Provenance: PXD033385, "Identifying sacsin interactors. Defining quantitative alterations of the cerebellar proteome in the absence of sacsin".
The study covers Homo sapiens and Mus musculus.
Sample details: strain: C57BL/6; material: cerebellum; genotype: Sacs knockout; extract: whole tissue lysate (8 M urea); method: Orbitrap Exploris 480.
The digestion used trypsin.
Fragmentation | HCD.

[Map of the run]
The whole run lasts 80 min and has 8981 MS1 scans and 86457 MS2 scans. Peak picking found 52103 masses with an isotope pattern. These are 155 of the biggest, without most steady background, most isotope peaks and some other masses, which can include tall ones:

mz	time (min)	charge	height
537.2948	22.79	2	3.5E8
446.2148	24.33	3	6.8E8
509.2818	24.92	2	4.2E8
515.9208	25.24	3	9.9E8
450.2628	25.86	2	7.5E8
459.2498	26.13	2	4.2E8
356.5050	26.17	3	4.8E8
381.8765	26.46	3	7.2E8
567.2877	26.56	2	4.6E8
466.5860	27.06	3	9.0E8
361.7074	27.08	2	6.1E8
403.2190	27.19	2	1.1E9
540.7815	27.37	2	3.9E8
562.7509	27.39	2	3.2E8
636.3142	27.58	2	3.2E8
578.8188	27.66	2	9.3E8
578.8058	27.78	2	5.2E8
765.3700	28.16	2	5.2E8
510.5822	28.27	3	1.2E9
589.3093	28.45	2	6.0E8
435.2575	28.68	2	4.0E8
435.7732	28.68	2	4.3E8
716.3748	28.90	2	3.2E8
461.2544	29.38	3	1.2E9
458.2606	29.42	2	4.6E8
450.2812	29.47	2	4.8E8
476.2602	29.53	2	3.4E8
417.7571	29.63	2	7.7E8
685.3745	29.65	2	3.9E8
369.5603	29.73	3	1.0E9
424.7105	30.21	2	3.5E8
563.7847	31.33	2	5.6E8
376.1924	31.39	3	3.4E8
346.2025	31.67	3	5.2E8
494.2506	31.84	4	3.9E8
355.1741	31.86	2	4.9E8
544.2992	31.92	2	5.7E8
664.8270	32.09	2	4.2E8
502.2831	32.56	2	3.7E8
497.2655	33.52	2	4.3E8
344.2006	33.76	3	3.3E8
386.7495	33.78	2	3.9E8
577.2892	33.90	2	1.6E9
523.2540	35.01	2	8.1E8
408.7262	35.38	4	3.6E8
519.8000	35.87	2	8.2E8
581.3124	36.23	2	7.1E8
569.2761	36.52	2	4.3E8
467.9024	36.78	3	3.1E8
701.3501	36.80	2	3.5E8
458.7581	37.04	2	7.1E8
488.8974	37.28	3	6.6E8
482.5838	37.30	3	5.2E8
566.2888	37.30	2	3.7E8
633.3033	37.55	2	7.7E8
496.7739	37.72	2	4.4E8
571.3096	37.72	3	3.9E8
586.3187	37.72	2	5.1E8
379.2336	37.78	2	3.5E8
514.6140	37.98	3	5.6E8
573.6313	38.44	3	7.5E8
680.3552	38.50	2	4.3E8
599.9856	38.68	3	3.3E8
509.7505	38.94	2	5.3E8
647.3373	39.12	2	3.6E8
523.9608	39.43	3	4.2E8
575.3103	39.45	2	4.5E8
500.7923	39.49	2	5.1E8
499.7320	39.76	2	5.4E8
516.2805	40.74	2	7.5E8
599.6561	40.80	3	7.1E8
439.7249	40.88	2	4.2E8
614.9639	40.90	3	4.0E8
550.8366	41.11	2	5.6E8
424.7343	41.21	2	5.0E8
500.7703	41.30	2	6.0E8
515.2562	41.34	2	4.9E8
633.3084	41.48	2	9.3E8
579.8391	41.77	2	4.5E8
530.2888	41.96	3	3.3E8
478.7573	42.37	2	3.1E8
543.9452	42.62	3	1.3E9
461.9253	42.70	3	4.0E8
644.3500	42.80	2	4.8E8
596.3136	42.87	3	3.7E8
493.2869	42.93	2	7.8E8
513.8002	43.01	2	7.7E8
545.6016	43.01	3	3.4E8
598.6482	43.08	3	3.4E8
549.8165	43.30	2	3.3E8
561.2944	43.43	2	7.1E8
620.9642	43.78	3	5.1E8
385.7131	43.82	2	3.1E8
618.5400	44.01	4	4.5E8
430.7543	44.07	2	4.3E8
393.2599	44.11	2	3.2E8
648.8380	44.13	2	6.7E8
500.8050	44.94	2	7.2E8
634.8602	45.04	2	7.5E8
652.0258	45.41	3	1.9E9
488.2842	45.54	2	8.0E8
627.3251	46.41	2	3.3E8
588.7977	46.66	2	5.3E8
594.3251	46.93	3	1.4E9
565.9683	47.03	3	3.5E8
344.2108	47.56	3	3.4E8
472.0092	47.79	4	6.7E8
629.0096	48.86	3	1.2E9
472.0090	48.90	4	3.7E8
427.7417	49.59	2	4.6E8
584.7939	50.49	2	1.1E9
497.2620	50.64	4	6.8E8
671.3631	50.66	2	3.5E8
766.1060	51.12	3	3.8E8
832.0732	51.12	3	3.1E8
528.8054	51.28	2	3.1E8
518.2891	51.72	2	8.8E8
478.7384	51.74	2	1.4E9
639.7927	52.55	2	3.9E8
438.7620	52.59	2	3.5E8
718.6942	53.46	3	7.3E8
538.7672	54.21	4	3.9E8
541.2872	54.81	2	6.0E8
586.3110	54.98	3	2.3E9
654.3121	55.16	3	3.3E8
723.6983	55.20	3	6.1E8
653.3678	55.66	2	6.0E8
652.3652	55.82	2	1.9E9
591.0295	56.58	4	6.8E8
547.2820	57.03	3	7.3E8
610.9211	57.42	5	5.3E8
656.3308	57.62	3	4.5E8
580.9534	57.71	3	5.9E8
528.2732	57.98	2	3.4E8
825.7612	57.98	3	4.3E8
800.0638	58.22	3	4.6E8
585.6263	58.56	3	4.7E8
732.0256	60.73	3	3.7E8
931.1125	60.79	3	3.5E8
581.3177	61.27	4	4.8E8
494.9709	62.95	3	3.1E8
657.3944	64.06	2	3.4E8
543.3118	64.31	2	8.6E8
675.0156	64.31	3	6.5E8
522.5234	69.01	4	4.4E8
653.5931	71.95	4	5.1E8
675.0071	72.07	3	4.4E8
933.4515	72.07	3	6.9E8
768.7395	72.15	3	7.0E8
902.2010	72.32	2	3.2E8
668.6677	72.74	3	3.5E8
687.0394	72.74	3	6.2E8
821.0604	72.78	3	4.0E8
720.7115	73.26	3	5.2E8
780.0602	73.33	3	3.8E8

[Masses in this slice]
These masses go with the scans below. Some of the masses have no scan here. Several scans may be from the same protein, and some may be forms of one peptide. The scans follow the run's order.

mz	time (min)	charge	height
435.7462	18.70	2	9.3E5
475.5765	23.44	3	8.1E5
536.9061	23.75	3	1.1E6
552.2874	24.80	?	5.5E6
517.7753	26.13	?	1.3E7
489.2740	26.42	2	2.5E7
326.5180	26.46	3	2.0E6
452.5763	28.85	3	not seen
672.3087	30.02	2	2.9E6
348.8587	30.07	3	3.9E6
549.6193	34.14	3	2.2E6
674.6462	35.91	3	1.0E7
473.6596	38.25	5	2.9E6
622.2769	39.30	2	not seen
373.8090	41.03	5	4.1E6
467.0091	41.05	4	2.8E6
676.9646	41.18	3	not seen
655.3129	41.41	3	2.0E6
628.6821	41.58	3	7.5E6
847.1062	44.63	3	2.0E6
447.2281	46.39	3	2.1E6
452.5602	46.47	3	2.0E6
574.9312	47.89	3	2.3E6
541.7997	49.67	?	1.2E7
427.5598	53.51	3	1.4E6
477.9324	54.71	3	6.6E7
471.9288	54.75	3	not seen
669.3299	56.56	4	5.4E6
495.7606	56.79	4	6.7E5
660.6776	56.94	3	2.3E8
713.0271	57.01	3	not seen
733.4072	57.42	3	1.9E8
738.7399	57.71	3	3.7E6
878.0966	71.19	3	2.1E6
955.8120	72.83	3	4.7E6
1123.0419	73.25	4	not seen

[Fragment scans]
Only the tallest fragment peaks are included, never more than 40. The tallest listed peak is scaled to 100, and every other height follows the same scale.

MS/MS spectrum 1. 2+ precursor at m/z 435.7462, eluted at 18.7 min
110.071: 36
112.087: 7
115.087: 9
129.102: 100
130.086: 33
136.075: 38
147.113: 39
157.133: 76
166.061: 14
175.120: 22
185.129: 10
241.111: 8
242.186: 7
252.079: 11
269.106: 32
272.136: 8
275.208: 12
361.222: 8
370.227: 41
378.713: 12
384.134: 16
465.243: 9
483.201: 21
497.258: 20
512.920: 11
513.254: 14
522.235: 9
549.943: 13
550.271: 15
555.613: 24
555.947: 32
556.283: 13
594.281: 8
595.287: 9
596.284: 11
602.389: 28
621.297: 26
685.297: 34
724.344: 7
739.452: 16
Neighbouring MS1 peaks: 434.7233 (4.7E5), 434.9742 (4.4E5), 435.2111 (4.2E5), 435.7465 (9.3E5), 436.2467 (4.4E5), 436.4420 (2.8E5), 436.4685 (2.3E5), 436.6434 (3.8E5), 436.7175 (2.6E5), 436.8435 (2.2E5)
Peak annotations:
110.07 immonium H
129.10 y1-H2O
130.09 y1-NH3
147.11 y1
241.11 a2
269.11 b2
275.21 y2
361.22 y6-H2O^2+
370.23 y6^2+
384.13 b3
465.24 internal HDVI
483.20 b4
596.28 b5
602.39 y5
739.45 y6
Likeliest peptide: MHDVIKK
How sure: 0.99
From: Syntaxin-binding protein 1 (Stxbp1, O08599)

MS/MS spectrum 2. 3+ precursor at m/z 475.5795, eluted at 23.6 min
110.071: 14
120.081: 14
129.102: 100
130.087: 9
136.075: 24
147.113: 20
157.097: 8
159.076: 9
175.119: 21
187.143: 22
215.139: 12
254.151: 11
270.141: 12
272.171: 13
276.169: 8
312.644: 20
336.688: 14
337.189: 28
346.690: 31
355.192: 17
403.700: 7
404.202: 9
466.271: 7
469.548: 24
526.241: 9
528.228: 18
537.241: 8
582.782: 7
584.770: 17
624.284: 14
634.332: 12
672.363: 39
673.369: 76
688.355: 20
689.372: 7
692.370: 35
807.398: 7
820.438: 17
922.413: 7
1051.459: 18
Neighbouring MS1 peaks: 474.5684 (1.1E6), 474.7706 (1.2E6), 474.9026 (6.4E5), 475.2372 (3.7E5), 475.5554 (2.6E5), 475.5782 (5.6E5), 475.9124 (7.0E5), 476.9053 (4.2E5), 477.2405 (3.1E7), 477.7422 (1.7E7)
Peak annotations:
110.07 immonium H
159.08 b2
175.12 y1
272.17 y2
312.64 b6^2+
403.70 b8-H2O^2+
624.28 b6
688.36 y6
Likeliest peptide: SARDHGISLSEPR
How sure: 0.90
From: Protein PRRC2C (Prrc2c, Q3TLH4)

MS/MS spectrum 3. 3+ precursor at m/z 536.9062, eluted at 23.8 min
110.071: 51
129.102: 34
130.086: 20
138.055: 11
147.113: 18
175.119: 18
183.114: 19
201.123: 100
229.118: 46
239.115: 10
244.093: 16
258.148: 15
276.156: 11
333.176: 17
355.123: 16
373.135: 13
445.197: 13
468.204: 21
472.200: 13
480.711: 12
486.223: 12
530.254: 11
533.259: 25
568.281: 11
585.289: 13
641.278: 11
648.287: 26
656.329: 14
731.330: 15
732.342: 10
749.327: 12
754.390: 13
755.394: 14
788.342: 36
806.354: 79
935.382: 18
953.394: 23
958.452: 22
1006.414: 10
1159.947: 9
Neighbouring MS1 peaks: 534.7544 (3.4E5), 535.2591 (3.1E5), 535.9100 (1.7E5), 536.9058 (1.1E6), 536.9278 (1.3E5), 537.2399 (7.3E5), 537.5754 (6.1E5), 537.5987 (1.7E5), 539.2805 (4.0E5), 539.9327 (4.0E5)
Peak annotations:
129.10 y1-H2O
130.09 y1-NH3
147.11 y1
201.12 a2
229.12 b2
244.09 internal QD
258.15 y2-H2O
276.16 y2
333.18 y3
355.12 internal EQD-H2O
373.14 internal EQD
445.20 y4-NH3
472.20 b4
486.22 internal EQDL
533.26 y5
585.29 b5
648.29 y6
656.33 b6
731.33 y7-H2O
749.33 y7
788.34 y8-H2O
806.35 y8
935.38 y9-H2O
953.39 y9
1006.41 y10-H2O
Likeliest peptide: VEQDLAM[Oxidation]GTDAEGEK
How sure: 0.99
From: Syntaxin-binding protein 1 (Stxbp1, O08599)

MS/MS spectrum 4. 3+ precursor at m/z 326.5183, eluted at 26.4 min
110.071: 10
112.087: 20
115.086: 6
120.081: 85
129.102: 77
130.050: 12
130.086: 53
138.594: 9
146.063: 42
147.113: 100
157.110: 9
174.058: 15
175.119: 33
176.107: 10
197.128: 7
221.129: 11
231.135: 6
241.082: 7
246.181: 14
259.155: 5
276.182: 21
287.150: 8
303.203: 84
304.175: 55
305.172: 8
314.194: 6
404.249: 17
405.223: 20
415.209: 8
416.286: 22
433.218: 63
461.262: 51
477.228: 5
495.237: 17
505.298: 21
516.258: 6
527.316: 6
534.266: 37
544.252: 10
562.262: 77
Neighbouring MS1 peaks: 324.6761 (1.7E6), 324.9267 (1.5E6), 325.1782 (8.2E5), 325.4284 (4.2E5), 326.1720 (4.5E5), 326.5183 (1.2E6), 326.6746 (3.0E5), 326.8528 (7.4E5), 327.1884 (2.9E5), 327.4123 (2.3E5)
Peak annotations:
112.09 immonium R-NH3
120.08 immonium F
129.10 y1-H2O
130.09 y1-NH3
147.11 y1
246.18 y2
276.18 a2
287.15 b2-NH3
303.20 y3
304.18 b2
405.22 a3
415.21 b3-H2O
416.29 y4
433.22 b3
527.32 y5-H2O
534.27 a4
544.25 b4-H2O
562.26 b4
Likeliest peptide: RFEELGVK
How sure: 0.99
From: Lactoylglutathione lyase (Glo1, Q9CPU0)

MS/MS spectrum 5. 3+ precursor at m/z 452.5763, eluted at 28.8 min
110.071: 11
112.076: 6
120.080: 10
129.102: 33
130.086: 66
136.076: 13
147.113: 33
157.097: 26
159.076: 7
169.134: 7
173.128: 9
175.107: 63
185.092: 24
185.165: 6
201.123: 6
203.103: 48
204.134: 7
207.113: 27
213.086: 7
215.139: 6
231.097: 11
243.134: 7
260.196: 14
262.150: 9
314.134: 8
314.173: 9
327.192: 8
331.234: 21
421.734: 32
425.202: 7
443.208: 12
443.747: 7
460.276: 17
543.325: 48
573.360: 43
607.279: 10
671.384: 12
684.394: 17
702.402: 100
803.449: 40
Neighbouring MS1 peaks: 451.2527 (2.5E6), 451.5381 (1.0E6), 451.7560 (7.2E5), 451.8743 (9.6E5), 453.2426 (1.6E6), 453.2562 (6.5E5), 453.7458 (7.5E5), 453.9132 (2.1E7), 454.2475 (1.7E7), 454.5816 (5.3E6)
Peak annotations:
110.07 immonium H
129.10 y1-H2O
130.09 y1-NH3
147.11 y1
207.11 y3^2+
314.17 b3
684.39 b6
Likeliest peptide: IAELEKTSAEHK
How sure: 0.15
Next best: FQRTNQSSFLK (prob. 0.10); another sequence or form (prob. 0.75)
From: E3 ubiquitin-protein ligase NRDP1 (Rnf41, Q8BH75), if the peptide is right
Looks chimeric with: TTELEALK, 2+, precursor 452.75. Ions: b2 203.10, y2 260.20, y3 331.23, y4 460.28, y5 573.36, y6 702.40, y7 803.45

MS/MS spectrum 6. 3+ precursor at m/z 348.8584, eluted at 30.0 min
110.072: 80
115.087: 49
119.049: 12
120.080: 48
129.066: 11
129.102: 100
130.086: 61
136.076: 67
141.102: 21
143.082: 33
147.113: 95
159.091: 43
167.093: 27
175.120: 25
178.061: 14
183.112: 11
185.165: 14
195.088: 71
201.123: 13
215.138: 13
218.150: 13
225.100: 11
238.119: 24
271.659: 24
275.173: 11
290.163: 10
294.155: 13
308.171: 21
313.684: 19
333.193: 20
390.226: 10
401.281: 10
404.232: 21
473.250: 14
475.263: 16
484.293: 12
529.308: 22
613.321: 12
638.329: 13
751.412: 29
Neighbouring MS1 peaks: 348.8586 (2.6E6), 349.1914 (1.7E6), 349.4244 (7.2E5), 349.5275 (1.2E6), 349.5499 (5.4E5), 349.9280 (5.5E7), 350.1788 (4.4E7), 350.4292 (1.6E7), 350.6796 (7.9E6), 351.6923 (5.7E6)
Peak annotations:
110.07 immonium H
115.09 internal AA-CO
129.10 a2
130.09 y1-NH3
136.08 immonium Y
143.08 internal AA
147.11 y1
159.09 immonium W
167.09 internal GH-CO
195.09 internal GH
294.16 b3
308.17 internal GHL
333.19 y2
404.23 y3
473.25 y8^2+
475.26 y4
638.33 y5
751.41 y6
Likeliest peptide: VGHLYAAWK
How sure: 0.99
From: Hyaluronan and proteoglycan link protein 2 (Hapln2, Q9ESM3)

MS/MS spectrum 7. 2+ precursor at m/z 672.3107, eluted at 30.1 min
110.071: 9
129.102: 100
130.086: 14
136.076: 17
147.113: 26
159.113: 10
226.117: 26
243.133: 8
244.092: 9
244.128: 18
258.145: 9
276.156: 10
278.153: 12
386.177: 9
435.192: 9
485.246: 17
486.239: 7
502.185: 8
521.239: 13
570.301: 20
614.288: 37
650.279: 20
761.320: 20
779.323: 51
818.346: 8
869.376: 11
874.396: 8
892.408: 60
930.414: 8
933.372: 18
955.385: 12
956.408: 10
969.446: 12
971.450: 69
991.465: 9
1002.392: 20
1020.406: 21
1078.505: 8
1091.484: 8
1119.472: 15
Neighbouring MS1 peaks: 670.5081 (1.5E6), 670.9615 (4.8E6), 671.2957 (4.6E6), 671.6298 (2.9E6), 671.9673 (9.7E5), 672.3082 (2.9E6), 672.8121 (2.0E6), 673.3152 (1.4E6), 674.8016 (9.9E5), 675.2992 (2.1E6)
Peak annotations: nothing assigned
Likeliest peptide: unknown

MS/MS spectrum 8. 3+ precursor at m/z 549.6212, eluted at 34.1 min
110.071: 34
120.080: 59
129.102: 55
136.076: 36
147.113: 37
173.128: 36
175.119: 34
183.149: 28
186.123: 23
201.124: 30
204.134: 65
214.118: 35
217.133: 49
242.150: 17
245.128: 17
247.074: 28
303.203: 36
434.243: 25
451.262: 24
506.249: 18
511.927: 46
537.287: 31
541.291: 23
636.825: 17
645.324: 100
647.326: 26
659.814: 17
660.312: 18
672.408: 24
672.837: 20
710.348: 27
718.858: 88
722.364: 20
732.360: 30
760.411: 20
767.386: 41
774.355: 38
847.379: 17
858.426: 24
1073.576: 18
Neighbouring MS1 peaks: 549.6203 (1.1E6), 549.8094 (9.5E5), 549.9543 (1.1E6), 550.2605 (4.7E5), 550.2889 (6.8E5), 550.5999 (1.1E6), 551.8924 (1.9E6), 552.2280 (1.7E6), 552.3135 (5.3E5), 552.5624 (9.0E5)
Peak annotations:
120.08 immonium F
129.10 y1-H2O
147.11 y1
183.15 a2
451.26 y7^2+
511.93 y13^3+
537.29 y9^2+
645.32 y11^2+
672.41 y5
710.35 y12-NH3^2+
718.86 y12^2+
767.39 y13^2+
847.38 b8
1073.58 y9
Likeliest peptide: LPFTDGDTQQLQRK
How sure: 0.99
From: Rap1 GTPase-activating protein 2 (Rap1gap2, Q5SVL6)

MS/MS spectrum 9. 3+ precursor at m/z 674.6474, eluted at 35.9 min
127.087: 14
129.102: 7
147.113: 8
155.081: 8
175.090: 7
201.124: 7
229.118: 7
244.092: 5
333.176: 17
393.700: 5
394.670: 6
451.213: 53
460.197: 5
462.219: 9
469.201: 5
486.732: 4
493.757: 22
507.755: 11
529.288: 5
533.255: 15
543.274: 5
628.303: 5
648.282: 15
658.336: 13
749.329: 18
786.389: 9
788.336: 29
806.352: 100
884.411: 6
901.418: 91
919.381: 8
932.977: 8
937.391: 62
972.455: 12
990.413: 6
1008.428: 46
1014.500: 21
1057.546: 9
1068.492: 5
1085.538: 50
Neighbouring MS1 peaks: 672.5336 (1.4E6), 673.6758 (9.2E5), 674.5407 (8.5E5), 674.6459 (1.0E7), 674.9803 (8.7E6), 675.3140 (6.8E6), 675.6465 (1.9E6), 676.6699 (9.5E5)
Against scan 3, the neutral mass is about 413.22 Da heavier. Recurring here: scan 3's y1, y3, y5, y6, y7 and y8.
Peak annotations:
129.10 y1-H2O
147.11 y1
201.12 internal VE-CO
229.12 internal VE
244.09 internal QD
333.18 y3
393.70 b6^2+
394.67 y8-H2O^2+
451.21 b7^2+
460.20 y9-H2O^2+
462.22 y4
469.20 y9^2+
507.76 b8^2+
529.29 b4
533.26 y5
543.27 b9^2+
628.30 b11-H2O^2+
648.28 y6
658.34 b5
749.33 y7
786.39 b6
788.34 y8-H2O
806.35 y8
901.42 b7
919.38 y9-H2O
937.39 y9
990.41 y10-H2O
1008.43 y10
1014.50 b8
1057.55 a9
1085.54 b9
Likeliest peptide: LC[Carbamidomethyl]RVEQDLAMGTDAEGEK
How sure: 0.99
From: Syntaxin-binding protein 1 (Stxbp1, O08599)

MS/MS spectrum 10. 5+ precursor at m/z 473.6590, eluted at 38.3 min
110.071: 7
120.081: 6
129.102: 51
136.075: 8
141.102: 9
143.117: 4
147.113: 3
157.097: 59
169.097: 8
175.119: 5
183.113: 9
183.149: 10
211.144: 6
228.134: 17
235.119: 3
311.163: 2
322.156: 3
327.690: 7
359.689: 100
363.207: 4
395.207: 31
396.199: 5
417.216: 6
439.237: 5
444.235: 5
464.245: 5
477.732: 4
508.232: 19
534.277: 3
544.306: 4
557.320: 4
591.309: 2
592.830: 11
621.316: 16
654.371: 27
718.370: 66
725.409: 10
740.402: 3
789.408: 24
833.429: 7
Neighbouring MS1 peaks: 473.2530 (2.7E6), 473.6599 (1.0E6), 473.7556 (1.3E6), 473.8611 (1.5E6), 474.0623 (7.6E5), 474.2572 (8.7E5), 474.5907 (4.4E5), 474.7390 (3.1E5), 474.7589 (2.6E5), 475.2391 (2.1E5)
Peak annotations:
110.07 immonium H
136.08 immonium Y
141.10 a2
169.10 b2
175.12 y1
363.21 y9^3+
396.20 b8^2+
439.24 y7^2+
477.73 b9^2+
534.28 b10^2+
544.31 y9^2+
592.83 y10^2+
740.40 y6
Likeliest peptide: PAPHPGPHYLLPPIHEVIHSR
How sure: 0.90
From: Hyaluronan and proteoglycan link protein 2 (Hapln2, Q9ESM3)

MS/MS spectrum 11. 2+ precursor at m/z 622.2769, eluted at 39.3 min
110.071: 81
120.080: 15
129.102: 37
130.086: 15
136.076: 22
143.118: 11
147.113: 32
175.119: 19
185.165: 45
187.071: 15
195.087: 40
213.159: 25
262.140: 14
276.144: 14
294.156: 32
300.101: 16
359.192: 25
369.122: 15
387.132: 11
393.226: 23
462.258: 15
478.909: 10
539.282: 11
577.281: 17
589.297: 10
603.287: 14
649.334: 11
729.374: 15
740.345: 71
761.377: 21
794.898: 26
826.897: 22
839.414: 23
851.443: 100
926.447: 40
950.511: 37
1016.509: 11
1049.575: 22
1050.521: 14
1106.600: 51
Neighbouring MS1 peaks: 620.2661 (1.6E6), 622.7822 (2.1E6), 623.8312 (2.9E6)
Peak annotations:
129.10 y1-H2O
130.09 y1-NH3
136.08 immonium Y
147.11 y1
187.07 b2
262.14 y2
300.10 b3-H2O
387.13 b4-H2O
462.26 y4
577.28 y5
740.35 y6
839.41 y7
926.45 y8
Likeliest peptide: EGMSVYDSLDK
How sure: 0.99
From: Serine/threonine-protein kinase A-Raf (Araf, P04627)

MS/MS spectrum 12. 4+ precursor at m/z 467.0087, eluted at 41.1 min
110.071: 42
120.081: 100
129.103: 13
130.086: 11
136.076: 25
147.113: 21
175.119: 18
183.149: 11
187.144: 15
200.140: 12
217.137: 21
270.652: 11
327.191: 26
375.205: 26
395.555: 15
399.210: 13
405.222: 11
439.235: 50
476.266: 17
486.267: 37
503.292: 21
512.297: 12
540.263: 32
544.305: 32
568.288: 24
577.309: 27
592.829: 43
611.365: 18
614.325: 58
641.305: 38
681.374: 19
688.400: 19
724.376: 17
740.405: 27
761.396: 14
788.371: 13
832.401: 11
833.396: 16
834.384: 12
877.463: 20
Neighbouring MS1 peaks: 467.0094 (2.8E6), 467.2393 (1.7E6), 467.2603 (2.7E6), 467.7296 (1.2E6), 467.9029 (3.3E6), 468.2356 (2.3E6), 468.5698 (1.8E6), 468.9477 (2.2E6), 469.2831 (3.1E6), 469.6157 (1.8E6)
Against scan 10, the neutral mass is about 499.25 Da lighter. The peaks in common include scan 10's y1, y6, y7^2+, y9^2+ and y10^2+.
Peak annotations:
110.07 immonium H
136.08 immonium Y
175.12 y1
395.56 y10^3+
399.21 y3
439.24 y7^2+
512.30 y4
544.31 y9^2+
568.29 b5
592.83 y10^2+
611.37 y5
681.37 b6
740.41 y6
877.46 y7
Likeliest peptide: GPHYLLPPIHEVIHSR
How sure: 0.99
From: Hyaluronan and proteoglycan link protein 2 (Hapln2, Q9ESM3)

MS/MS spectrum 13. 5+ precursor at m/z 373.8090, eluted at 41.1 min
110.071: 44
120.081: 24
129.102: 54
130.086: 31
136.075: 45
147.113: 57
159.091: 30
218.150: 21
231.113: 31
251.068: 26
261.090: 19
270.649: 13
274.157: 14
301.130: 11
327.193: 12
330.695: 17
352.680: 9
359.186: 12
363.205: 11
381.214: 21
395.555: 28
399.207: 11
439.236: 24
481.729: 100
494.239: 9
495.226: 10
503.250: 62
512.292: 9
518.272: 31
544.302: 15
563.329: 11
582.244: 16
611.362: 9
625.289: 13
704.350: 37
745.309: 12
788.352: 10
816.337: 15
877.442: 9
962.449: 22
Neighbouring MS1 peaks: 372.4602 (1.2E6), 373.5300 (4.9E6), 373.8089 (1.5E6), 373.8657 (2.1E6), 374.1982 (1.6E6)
The same neutral mass as scan 12, in a different charge state and at about the same time. Recurring here: that scan's y3, y4, y5, y7^2+, y9^2+ and y10^3+.
Peak annotations:
110.07 immonium H
136.08 immonium Y
363.21 y9^3+
395.56 y10^3+
399.21 y3
439.24 y7^2+
512.29 y4
544.30 y9^2+
611.36 y5
Likeliest peptide: GPHYLLPPIHEVIHSR
How sure: 0.75
Next best: another sequence or form (prob. 0.25)
From: Hyaluronan and proteoglycan link protein 2 (Hapln2, Q9ESM3), if the peptide is right

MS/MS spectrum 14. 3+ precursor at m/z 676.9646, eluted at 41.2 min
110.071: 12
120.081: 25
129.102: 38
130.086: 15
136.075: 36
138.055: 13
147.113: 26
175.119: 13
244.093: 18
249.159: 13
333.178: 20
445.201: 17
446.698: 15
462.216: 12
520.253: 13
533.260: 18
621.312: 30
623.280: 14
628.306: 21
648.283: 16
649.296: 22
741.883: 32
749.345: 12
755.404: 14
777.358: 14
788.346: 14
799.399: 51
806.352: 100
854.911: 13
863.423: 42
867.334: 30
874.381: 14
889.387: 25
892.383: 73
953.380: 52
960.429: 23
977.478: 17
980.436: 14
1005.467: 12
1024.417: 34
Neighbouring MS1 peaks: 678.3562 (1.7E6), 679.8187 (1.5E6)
Compared with scan 9, this peptide measures about 6.95 Da heavier. Recurring here: scan 9's y1, y3, y4, y5, y6, y7 and y8.
Peak annotations:
129.10 y1-H2O
130.09 y1-NH3
147.11 y1
244.09 internal QD
333.18 y3
445.20 y4-NH3
446.70 b7^2+
462.22 y4
520.25 b4
533.26 y5
648.28 y6
649.30 b5
749.35 y7
777.36 b6
788.35 y8-H2O
806.35 y8
874.38 b7-H2O
889.39 y9-CH4SO
892.38 b7
953.38 y9
960.43 y10-CH4SO
977.48 a8
1005.47 b8
1024.42 y10
Likeliest peptide: LC[Trioxidation]RVEQDLAM[Oxidation]GTDAEGEK
How sure: 0.85
Next best: another sequence or form (prob. 0.15)
From: Syntaxin-binding protein 1 (Stxbp1, O08599)

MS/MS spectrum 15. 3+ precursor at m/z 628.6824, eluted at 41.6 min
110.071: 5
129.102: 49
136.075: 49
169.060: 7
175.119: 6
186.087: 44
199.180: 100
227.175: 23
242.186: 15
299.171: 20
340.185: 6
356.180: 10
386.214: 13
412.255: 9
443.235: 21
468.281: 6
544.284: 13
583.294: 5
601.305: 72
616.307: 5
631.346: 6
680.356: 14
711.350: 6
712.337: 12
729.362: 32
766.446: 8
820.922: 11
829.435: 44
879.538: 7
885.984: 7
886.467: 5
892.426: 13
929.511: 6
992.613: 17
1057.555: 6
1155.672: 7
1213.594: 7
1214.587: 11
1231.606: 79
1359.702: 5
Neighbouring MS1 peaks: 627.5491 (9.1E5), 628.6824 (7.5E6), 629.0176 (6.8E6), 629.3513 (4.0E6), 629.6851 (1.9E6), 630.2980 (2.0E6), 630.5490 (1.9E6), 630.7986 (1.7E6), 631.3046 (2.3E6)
Peak annotations:
136.08 immonium Y
175.12 y1
186.09 internal GQ
199.18 a2
227.18 b2
242.19 internal IK
299.17 internal IGQ
340.19 internal PEL
356.18 y8-H2O^2+
386.21 y4
412.26 b4
443.24 y5
468.28 internal IKPE
544.28 y6
583.29 y7-H2O
601.31 y7
616.31 y12^2+
680.36 y13^2+
711.35 y8-H2O
712.34 y8-NH3
729.36 y8
820.92 y16-NH3^2+
829.44 y16^2+
879.54 b8
885.98 y17^2+
892.43 y9
992.61 b9
1155.67 b10
1213.59 y12-H2O
1214.59 y12-NH3
1231.61 y12
1359.70 y13
Likeliest peptide: LIGQIKPELYQGTGPGGR
How sure: 0.99
From: Synaptotagmin-3 (Syt3, O35681)

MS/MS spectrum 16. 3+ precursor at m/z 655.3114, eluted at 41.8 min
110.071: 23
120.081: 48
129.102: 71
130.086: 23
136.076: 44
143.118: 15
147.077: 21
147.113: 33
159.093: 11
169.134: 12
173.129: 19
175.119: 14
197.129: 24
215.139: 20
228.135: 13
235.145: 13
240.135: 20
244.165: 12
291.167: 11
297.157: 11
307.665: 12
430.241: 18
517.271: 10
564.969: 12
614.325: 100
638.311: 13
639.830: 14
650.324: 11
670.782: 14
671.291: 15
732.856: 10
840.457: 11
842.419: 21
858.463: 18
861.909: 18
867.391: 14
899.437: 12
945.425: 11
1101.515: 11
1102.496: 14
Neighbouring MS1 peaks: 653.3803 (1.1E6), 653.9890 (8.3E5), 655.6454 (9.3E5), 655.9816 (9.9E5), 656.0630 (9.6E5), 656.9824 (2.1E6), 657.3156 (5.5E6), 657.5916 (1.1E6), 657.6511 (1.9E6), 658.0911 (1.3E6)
Peak annotations:
120.08 immonium F
175.12 y1
228.14 b2
297.16 b3-H2O
307.67 y6^2+
430.24 y4
517.27 y5
614.33 y6
842.42 y8
899.44 y9
1101.52 y11
Likeliest peptide: INSVSSQFSDGPMPSPSAR
How sure: 0.90
From: Receptor-type tyrosine-protein phosphatase N2 (Ptprn2, P80560)

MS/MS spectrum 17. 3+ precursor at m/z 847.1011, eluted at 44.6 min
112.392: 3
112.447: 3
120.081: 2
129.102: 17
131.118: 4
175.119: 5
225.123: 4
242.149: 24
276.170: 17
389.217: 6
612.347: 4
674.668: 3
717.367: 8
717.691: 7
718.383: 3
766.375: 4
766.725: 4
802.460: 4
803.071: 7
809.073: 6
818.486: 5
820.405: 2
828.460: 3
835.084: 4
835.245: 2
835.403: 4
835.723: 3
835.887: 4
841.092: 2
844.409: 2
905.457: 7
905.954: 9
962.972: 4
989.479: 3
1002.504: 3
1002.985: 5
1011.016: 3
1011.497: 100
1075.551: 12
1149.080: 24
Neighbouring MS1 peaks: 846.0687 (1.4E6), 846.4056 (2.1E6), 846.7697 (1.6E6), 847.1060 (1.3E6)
Peak annotations:
120.08 immonium F
175.12 y1
225.12 b2-NH3
242.15 b2
276.17 internal FK
389.22 b3
612.35 y11^2+
717.37 y20^3+
718.38 y13^2+
809.07 y22^3+
841.09 precursor-NH3^3+
905.46 y17^2+
905.95 y17^2+ isotope
962.97 y18^2+
1002.99 y19-NH3^2+
1011.50 y19^2+
1075.55 y20^2+
1149.08 y21^2+
Likeliest peptide: IQFKPDDGTTPDRIAQITGPPDR via the M+1 peak
How sure: 0.90
From: Far upstream element-binding protein 1 (Fubp1, Q91WJ8)

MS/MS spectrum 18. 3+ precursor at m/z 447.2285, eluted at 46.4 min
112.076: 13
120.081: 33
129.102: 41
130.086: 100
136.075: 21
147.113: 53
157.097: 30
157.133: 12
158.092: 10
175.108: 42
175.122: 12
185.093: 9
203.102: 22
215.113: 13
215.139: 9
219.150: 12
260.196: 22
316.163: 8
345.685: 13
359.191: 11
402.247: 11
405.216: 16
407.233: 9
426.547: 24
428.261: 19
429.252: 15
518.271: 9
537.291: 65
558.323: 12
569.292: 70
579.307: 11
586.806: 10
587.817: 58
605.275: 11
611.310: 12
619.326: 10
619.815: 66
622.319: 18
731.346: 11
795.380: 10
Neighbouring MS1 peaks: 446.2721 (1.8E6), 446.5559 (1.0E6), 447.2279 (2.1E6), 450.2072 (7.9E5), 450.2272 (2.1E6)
Peak annotations:
129.10 y1-H2O
130.09 y1-NH3
147.11 y1
175.11 a2
185.09 b2-H2O
203.10 b2
260.20 y2
407.23 y3
537.29 y9-CH4SO^2+
558.32 y5-CH4SO
569.29 y9^2+
587.82 y10-CH4SO^2+
605.28 b5
619.82 y10^2+
622.32 y5
Likeliest peptide: TTMRDLSQM[Oxidation]LK
How sure: 0.99
From: Syntaxin-binding protein 1 (Stxbp1, O08599)

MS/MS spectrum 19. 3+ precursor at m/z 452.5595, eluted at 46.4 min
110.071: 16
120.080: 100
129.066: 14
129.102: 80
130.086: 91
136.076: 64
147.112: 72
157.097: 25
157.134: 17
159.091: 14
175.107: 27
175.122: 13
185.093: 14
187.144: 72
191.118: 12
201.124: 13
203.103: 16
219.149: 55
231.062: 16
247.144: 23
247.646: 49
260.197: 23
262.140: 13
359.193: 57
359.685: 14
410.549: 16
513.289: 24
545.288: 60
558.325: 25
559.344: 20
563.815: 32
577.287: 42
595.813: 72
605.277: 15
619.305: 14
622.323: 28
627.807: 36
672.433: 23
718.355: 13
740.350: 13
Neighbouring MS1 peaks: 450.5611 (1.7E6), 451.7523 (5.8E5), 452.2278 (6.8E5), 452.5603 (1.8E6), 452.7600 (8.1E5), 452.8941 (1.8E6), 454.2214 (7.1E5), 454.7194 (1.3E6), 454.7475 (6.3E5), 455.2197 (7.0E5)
Compared with scan 18, this peptide measures about 15.99 Da heavier. The peaks in common include that scan's b2, y1, y2 and y5. Moved by the same mass, divided by the ion's charge: that scan's y9^2+ to 577.29, y10^2+ to 627.81.
Peak annotations:
129.10 y1-H2O
130.09 y1-NH3
147.11 y1
175.11 a2
185.09 b2-H2O
203.10 b2
260.20 y2
545.29 y9-CH4SO^2+
558.33 y5-CH4SO
577.29 y9^2+
595.81 y10-CH4SO^2+
605.28 b10^2+
619.31 y10-NH3^2+
622.32 y5
627.81 y10^2+
Likeliest peptide: TTM[Oxidation]RDLSQM[Oxidation]LK
How sure: 0.99
From: Syntaxin-binding protein 1 (Stxbp1, O08599)

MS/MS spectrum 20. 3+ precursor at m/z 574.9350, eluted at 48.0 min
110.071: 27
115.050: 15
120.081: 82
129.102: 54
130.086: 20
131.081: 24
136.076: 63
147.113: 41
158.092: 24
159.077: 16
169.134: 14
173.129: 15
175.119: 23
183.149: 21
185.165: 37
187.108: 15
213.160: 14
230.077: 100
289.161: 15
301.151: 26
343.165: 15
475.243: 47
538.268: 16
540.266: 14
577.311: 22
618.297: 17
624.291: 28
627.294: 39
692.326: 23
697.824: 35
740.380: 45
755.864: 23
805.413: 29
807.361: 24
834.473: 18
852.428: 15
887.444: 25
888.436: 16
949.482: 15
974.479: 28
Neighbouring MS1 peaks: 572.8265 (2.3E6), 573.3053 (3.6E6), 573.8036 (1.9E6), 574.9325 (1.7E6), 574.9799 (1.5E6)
Peak annotations:
110.07 immonium H
115.05 b2
120.08 immonium F
158.09 y1-NH3
175.12 y1
230.08 b3
289.16 y3
538.27 y10^2+
540.27 y5
624.29 y12^2+
627.29 y6
697.82 y13^2+
740.38 y7
887.44 y8
974.48 y9
Likeliest peptide: GGDVFGDTSFLSNHGGR
How sure: 0.90
From: Cdc42 effector protein 1 (Cdc42ep1, Q91W92)

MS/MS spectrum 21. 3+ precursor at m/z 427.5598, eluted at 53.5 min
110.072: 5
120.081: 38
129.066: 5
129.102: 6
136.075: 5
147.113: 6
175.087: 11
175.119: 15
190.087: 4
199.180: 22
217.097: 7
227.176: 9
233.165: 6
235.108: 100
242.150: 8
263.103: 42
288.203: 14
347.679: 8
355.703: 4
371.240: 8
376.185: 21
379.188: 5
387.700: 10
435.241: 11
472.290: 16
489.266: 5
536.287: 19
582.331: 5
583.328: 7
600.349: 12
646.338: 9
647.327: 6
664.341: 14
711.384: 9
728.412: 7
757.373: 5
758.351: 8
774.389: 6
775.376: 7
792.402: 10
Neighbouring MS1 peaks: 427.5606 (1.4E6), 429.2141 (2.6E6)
Peak annotations:
120.08 immonium F
175.12 y1
199.18 internal LL-CO
227.18 internal LL
235.11 a2
242.15 internal LQ
263.10 b2
288.20 y2
371.24 y3-CH4SO
376.19 b3
387.70 y6-H2O^2+
435.24 y3
472.29 y4-CH4SO
489.27 b4
536.29 y4
583.33 y9^2+
600.35 y5-CH4SO
646.34 y5-H2O
647.33 y5-NH3
664.34 y5
774.39 y6-H2O
775.38 y6-NH3
792.40 y6
Likeliest peptide: DFLLQQTM[Oxidation]LR
How sure: 0.99
From: Lactoylglutathione lyase (Glo1, Q9CPU0)

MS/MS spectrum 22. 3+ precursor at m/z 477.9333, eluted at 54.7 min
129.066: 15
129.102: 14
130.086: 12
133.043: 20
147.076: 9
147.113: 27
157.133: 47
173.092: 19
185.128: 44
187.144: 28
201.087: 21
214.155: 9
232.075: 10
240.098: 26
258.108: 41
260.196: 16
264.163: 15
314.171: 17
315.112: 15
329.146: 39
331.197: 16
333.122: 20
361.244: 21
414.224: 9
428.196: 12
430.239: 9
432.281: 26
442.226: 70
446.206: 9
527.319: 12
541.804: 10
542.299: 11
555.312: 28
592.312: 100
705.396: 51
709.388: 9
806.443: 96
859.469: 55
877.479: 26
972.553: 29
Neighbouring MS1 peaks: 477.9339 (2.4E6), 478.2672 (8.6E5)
Peak annotations:
129.10 y1-H2O
130.09 y1-NH3
133.04 immonium C(cam)
147.11 y1
157.13 a2
173.09 internal AT
185.13 b2
201.09 internal AE
232.08 internal C[Carbamidomethyl]A
240.10 internal EQ-H2O
258.11 internal EQ
260.20 y2
314.17 b3
315.11 internal C[Carbamidomethyl]AT-H2O
329.15 internal AEQ
333.12 internal C[Carbamidomethyl]AT
361.24 y3
430.24 y8-H2O^2+
432.28 y4
442.23 b4
446.21 internal ATLC[Carbamidomethyl]
527.32 a5
555.31 b5
592.31 y5
705.40 y6
709.39 b7-H2O
806.44 y7
859.47 y8-H2O
877.48 y8
972.55 y9-H2O
Likeliest peptide: LAEQIATLC[Carbamidomethyl]ATLK
How sure: 0.99
From: Syntaxin-binding protein 1 (Stxbp1, O08599)

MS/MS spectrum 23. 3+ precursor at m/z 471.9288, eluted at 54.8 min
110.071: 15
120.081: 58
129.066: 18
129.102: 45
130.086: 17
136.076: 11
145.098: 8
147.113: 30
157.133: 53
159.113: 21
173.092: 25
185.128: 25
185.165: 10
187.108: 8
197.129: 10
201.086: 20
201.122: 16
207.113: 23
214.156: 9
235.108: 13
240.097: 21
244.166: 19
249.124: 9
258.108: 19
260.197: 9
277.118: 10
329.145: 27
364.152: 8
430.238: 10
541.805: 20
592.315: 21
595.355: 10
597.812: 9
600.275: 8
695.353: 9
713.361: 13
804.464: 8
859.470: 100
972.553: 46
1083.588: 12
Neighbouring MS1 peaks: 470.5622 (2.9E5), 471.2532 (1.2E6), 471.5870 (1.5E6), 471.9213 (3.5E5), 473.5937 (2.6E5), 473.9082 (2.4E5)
Compared with scan 22, the neutral mass is about 18.01 Da lighter. Shared peaks include that scan's b2, y1, y2 and y5. Shifted by that mass: scan 22's y8 to 859.47.
Peak annotations:
129.10 y1-H2O
130.09 y1-NH3
145.10 internal AT-CO
147.11 y1
157.13 a2
173.09 internal AT
185.13 b2
197.13 internal T[Dehydrated]L
201.09 internal AE
240.10 internal EQ-H2O
258.11 internal EQ
260.20 y2
329.15 internal AEQ
430.24 y8^2+
541.81 y10-H2O^2+
592.32 y5
804.46 b8-H2O
859.47 y8
972.55 y9
1083.59 y10-NH3
Likeliest peptide: LAEQIAT[Dehydrated]LC[Carbamidomethyl]ATLK
How sure: 0.85
Next best: another sequence or form (prob. 0.15)
From: Syntaxin-binding protein 1 (Stxbp1, O08599)

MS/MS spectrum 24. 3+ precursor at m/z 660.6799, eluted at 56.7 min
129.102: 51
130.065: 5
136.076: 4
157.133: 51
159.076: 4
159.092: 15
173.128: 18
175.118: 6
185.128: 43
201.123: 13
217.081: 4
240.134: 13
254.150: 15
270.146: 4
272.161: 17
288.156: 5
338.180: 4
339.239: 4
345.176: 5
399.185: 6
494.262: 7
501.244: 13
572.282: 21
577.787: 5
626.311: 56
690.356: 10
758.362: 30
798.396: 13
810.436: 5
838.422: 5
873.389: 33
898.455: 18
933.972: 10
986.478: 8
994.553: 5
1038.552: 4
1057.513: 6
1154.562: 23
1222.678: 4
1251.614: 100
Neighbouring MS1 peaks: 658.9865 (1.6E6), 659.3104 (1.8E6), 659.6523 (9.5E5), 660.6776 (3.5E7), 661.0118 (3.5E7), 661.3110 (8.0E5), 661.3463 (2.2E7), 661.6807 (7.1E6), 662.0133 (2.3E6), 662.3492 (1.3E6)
Peak annotations:
136.08 immonium Y
157.13 a2
159.08 internal AS
159.09 immonium W
173.13 internal SL-CO
175.12 y1
185.13 b2
201.12 internal SL
217.08 internal SE
254.15 b3-H2O
270.15 internal SLS-H2O
272.16 b3
288.16 internal SLS
338.18 y2
345.18 internal SEK
494.26 internal PPAID
501.24 y3
572.28 y4
577.79 y9^2+
626.31 y10^2+
690.36 y11^2+
758.36 y5
798.40 y13^2+
873.39 y6
898.46 y15^2+
933.97 y16^2+
986.48 y7
994.55 b10
1057.51 y8
1154.56 y9
1222.68 b12
1251.61 y10
Likeliest peptide: LASLSEKPPAIDWAYYR
How sure: 0.99
From: ATP synthase peripheral stalk subunit d, mitochondrial (Atp5pd, Q9DCX2)

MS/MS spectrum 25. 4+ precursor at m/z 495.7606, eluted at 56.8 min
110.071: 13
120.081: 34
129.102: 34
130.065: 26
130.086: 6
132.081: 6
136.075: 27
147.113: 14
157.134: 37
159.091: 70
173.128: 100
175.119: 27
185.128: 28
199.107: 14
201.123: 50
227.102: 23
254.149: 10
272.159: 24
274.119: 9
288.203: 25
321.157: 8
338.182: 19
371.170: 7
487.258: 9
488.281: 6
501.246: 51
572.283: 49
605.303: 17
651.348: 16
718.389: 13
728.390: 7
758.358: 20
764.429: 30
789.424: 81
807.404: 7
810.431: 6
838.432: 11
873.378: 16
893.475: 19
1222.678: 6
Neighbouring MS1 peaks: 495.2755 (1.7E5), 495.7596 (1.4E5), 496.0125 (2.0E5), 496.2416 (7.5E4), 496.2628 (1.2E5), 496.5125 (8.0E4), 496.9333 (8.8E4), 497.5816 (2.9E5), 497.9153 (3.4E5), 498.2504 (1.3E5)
Same neutral mass as scan 24, in a different charge state and at about the same time. Shared peaks include that scan's b2, b3, y1, y2, y3, y4 and y5.
Peak annotations:
136.08 immonium Y
157.13 a2
159.09 immonium W
173.13 internal SL-CO
175.12 y1
185.13 b2
201.12 internal SL
254.15 b3-H2O
272.16 b3
321.16 y2-NH3
338.18 y2
371.17 y5-NH3^2+
501.25 y3
572.28 y4
758.36 y5
Likeliest peptide: LASLSEKPPAIDWAYYR
How sure: 0.99
From: ATP synthase peripheral stalk subunit d, mitochondrial (Atp5pd, Q9DCX2)

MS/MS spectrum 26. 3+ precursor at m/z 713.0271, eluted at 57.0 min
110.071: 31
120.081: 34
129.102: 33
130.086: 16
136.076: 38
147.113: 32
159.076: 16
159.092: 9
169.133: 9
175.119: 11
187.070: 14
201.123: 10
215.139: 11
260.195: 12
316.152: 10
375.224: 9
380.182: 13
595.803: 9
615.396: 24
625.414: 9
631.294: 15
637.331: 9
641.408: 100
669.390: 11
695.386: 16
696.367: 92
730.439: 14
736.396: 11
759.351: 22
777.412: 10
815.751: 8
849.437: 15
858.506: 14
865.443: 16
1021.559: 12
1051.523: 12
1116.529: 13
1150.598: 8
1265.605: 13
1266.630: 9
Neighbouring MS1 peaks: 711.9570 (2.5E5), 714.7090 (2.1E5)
Peak annotations:
129.10 y1-H2O
130.09 y1-NH3
136.08 immonium Y
147.11 y1
260.20 y2
316.15 b5^2+
375.22 y3
380.18 b6^2+
631.29 b5
730.44 y6
759.35 b6
858.51 y7
1021.56 y8
1116.53 b9
1150.60 y9
1265.61 y10
Likeliest peptide: ARM[Oxidation]QQQLDEYQELLDIK
How sure: 0.99
From: Prelamin-A/C (Lmna, P48678)
Looks chimeric with: DDGSWEVIEGYR, 2+, precursor 713.31. Ions: y1 175.12, y5 637.33, y6 736.40, y7 865.44, y8 1051.52

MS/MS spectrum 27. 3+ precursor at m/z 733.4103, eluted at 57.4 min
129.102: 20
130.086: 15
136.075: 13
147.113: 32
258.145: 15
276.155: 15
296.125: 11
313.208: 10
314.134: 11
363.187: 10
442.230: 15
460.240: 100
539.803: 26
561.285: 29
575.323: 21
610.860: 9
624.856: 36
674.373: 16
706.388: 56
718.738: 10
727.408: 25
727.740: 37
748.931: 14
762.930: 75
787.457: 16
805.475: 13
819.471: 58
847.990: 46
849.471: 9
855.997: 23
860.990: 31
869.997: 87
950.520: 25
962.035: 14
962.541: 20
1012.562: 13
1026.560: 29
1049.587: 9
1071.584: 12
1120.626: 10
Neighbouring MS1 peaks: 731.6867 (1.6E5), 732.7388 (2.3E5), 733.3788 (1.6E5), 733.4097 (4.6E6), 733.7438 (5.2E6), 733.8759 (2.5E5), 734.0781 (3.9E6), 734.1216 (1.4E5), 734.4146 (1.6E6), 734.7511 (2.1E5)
Peak annotations:
129.10 y1-H2O
130.09 y1-NH3
136.08 immonium Y
147.11 y1
258.15 y2-H2O
276.16 y2
296.13 internal PSE-H2O
313.21 b2
314.13 internal PSE
363.19 y3
442.23 y4-H2O
460.24 y4
539.80 b9^2+
561.29 y5
575.32 b10^2+
624.86 b11^2+
674.37 y6
706.39 b12^2+
727.41 precursor-H2O^3+
727.74 precursor-NH3^3+
762.93 b13^2+
787.46 y7
819.47 b14^2+
860.99 b15-H2O^2+
870.00 b15^2+
950.52 y8
962.04 b17^2+
962.54 b17^2+ isotope
1012.56 y18-H2O^2+
1026.56 b18^2+
1049.59 y9
1120.63 y10
Likeliest peptide: RREPLPSLEAVYLITPSEK
How sure: 0.99
From: Syntaxin-binding protein 1 (Stxbp1, O08599)

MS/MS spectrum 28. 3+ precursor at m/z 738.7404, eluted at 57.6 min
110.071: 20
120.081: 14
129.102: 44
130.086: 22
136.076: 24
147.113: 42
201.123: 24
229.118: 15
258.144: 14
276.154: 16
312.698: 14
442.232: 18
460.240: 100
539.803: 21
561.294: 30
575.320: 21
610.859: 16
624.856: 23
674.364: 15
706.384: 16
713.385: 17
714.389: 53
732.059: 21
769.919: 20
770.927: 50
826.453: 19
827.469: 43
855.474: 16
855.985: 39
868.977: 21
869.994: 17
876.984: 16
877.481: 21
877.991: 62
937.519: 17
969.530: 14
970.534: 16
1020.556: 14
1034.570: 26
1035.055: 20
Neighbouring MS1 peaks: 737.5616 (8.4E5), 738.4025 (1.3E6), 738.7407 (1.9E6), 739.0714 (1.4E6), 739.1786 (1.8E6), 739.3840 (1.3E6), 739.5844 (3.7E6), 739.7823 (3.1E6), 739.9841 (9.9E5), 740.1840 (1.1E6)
Peak annotations: nothing assigned
Likeliest peptide: unknown

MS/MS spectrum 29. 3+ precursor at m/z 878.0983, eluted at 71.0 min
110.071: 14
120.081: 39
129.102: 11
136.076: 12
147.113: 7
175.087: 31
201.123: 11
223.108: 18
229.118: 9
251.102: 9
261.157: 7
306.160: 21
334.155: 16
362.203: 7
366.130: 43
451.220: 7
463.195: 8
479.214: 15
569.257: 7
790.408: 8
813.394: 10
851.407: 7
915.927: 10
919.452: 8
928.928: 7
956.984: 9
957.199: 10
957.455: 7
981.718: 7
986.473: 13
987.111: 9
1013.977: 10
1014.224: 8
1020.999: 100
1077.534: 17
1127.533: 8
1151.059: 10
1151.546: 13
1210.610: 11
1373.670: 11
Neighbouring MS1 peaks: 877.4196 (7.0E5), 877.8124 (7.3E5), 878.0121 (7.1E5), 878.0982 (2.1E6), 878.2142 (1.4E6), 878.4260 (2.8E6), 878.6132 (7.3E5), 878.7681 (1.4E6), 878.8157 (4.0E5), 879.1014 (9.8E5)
Peak annotations:
136.08 immonium Y
201.12 internal DL-CO
223.11 a2
229.12 internal DL
251.10 b2
366.13 b3
451.22 y9-H2O^2+
479.21 b4
569.26 internal PIEND
790.41 y8
851.41 y15^2+
915.93 y16^2+
919.45 y9
1021.00 y18^2+
1077.53 y19^2+
1210.61 y11
1373.67 y12
Likeliest peptide: SYDLLPIENDVYKYETSGIGEAR
How sure: 0.90
From: Syntaxin-binding protein 1 (Stxbp1, O08599)

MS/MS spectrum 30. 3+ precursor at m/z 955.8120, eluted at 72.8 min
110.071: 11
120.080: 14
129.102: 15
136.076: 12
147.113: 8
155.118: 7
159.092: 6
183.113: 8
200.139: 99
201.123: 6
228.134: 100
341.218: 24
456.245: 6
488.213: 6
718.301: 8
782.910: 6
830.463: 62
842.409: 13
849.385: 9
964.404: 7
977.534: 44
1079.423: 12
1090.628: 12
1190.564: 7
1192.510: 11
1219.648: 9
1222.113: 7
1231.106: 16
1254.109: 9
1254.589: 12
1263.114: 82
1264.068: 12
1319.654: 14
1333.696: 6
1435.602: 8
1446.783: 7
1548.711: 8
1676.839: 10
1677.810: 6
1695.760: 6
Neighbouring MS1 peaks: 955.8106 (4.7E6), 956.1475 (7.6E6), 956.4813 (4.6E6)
Peak annotations:
120.08 immonium F
129.10 y1-H2O
147.11 y1
200.14 a2
228.13 b2
341.22 b3
456.25 internal PETK
488.21 internal PFDQ
830.46 y7
842.41 y21^3+
977.53 y8
1219.65 y10
1231.11 y21-CH4SO^2+
1254.11 y21-H2O^2+
1254.59 y21-NH3^2+
1263.11 y21^2+
1319.65 y22^2+
1333.70 y11
1446.78 y12
1676.84 y14
Likeliest peptide: NIIPFDQM[Oxidation]TIDDLNEIFPETKLDK
How sure: 0.90
From: ATP synthase peripheral stalk subunit d, mitochondrial (Atp5pd, Q9DCX2)

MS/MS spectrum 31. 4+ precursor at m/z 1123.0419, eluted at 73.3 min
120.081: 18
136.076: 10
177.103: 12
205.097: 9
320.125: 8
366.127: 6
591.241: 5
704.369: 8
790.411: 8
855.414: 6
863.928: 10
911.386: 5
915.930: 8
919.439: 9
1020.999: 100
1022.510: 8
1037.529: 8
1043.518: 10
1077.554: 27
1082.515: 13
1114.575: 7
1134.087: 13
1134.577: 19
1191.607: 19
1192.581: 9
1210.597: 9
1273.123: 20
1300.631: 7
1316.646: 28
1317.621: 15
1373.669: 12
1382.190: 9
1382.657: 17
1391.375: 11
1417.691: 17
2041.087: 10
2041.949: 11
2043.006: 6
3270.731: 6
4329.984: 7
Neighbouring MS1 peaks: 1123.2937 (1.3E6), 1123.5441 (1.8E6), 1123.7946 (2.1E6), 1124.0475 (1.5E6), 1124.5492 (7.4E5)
Against scan 29, the neutral mass is about 1856.87 Da heavier. Shared peaks include that scan's y8, y9, y11, y12, y16^2+, y18^2+ and y19^2+.
Peak annotations:
120.08 immonium F
136.08 immonium Y
177.10 a2
205.10 b2
320.13 b3
591.24 b6
790.41 y8
855.41 b16-NH3^2+
863.93 b16^2+
915.93 y16^2+
919.44 y9
1021.00 y18^2+
1077.55 y19^2+
1082.52 y10
1134.09 y20^2+
1191.61 y21^2+
1192.58 y11-H2O
1210.60 y11
1273.12 y22^2+
1316.65 y23^2+
1373.67 y12
1382.19 y24^2+
1417.69 y25^2+
Likeliest peptide: GFDPSSPVLHELTFQAMSYDLLPIENDVYKYETSGIGEAR
How sure: 0.90
From: Syntaxin-binding protein 1 (Stxbp1, O08599)

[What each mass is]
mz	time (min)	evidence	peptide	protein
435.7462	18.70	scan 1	MHDVIKK	Stxbp1
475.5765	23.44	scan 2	SARDHGISLSEPR	Prrc2c
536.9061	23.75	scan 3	VEQDLAM[Oxidation]GTDAEGEK	Stxbp1
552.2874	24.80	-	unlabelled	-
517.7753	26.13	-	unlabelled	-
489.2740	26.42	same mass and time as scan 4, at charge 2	RFEELGVK	Glo1
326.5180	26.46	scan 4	RFEELGVK	Glo1
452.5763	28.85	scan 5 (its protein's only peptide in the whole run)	IAELEKTSAEHK (only a guess)	Rnf41, if the peptide is right (rests on one peptide)
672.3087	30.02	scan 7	unlabelled	-
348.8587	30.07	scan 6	VGHLYAAWK	Hapln2
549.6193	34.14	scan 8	LPFTDGDTQQLQRK	Rap1gap2
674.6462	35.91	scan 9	LC[Carbamidomethyl]RVEQDLAMGTDAEGEK	Stxbp1
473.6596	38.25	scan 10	PAPHPGPHYLLPPIHEVIHSR	Hapln2
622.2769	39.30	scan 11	EGMSVYDSLDK	Araf
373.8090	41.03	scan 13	GPHYLLPPIHEVIHSR (uncertain)	Hapln2, if the peptide is right
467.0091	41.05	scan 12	GPHYLLPPIHEVIHSR	Hapln2
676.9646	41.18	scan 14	LC[Trioxidation]RVEQDLAM[Oxidation]GTDAEGEK	Stxbp1
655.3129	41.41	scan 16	INSVSSQFSDGPMPSPSAR	Ptprn2
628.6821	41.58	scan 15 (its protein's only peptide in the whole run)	LIGQIKPELYQGTGPGGR	Syt3 (rests on one peptide)
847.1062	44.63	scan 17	IQFKPDDGTTPDRIAQITGPPDR via the M+1 peak	Fubp1
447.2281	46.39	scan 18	TTMRDLSQM[Oxidation]LK	Stxbp1
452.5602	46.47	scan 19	TTM[Oxidation]RDLSQM[Oxidation]LK	Stxbp1
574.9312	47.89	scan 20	GGDVFGDTSFLSNHGGR	Cdc42ep1
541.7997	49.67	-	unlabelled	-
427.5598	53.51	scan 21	DFLLQQTM[Oxidation]LR	Glo1
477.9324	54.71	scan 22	LAEQIATLC[Carbamidomethyl]ATLK	Stxbp1
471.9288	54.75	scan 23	LAEQIAT[Dehydrated]LC[Carbamidomethyl]ATLK	Stxbp1
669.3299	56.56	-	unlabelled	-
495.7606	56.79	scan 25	LASLSEKPPAIDWAYYR	Atp5pd
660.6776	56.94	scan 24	LASLSEKPPAIDWAYYR	Atp5pd
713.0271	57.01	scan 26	ARM[Oxidation]QQQLDEYQELLDIK	Lmna
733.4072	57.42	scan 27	RREPLPSLEAVYLITPSEK	Stxbp1
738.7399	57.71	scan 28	unlabelled	-
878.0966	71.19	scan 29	SYDLLPIENDVYKYETSGIGEAR	Stxbp1
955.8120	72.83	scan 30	NIIPFDQM[Oxidation]TIDDLNEIFPETKLDK	Atp5pd
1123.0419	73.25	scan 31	GFDPSSPVLHELTFQAMSYDLLPIENDVYKYETSGIGEAR	Stxbp1

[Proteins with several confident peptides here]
- Scans 1, 3, 9, 14, 18, 19, 22, 23, 27, 29 and 31: 8 peptides of Syntaxin-binding protein 1 (Stxbp1, O08599). These scans cover residues 15-21, 64-82, 172-184, 236-275, 322-332 and 365-382 of its 594 residues.
- Scans 4 and 21: 2 peptides of Lactoylglutathione lyase (Glo1, Q9CPU0). These scans cover residues 29-38 and 141-148 of its 184 residues.
- Scans 6, 10 and 12: 3 peptides of Hyaluronan and proteoglycan link protein 2 (Hapln2, Q9ESM3). These scans cover residues 29-49 and 276-284 of its 341 residues. Scan 13 may belong here too.
- Scans 24, 25 and 30: 2 peptides of ATP synthase peripheral stalk subunit d, mitochondrial (Atp5pd, Q9DCX2). These scans cover residues 42-58 and 124-147 of its 161 residues.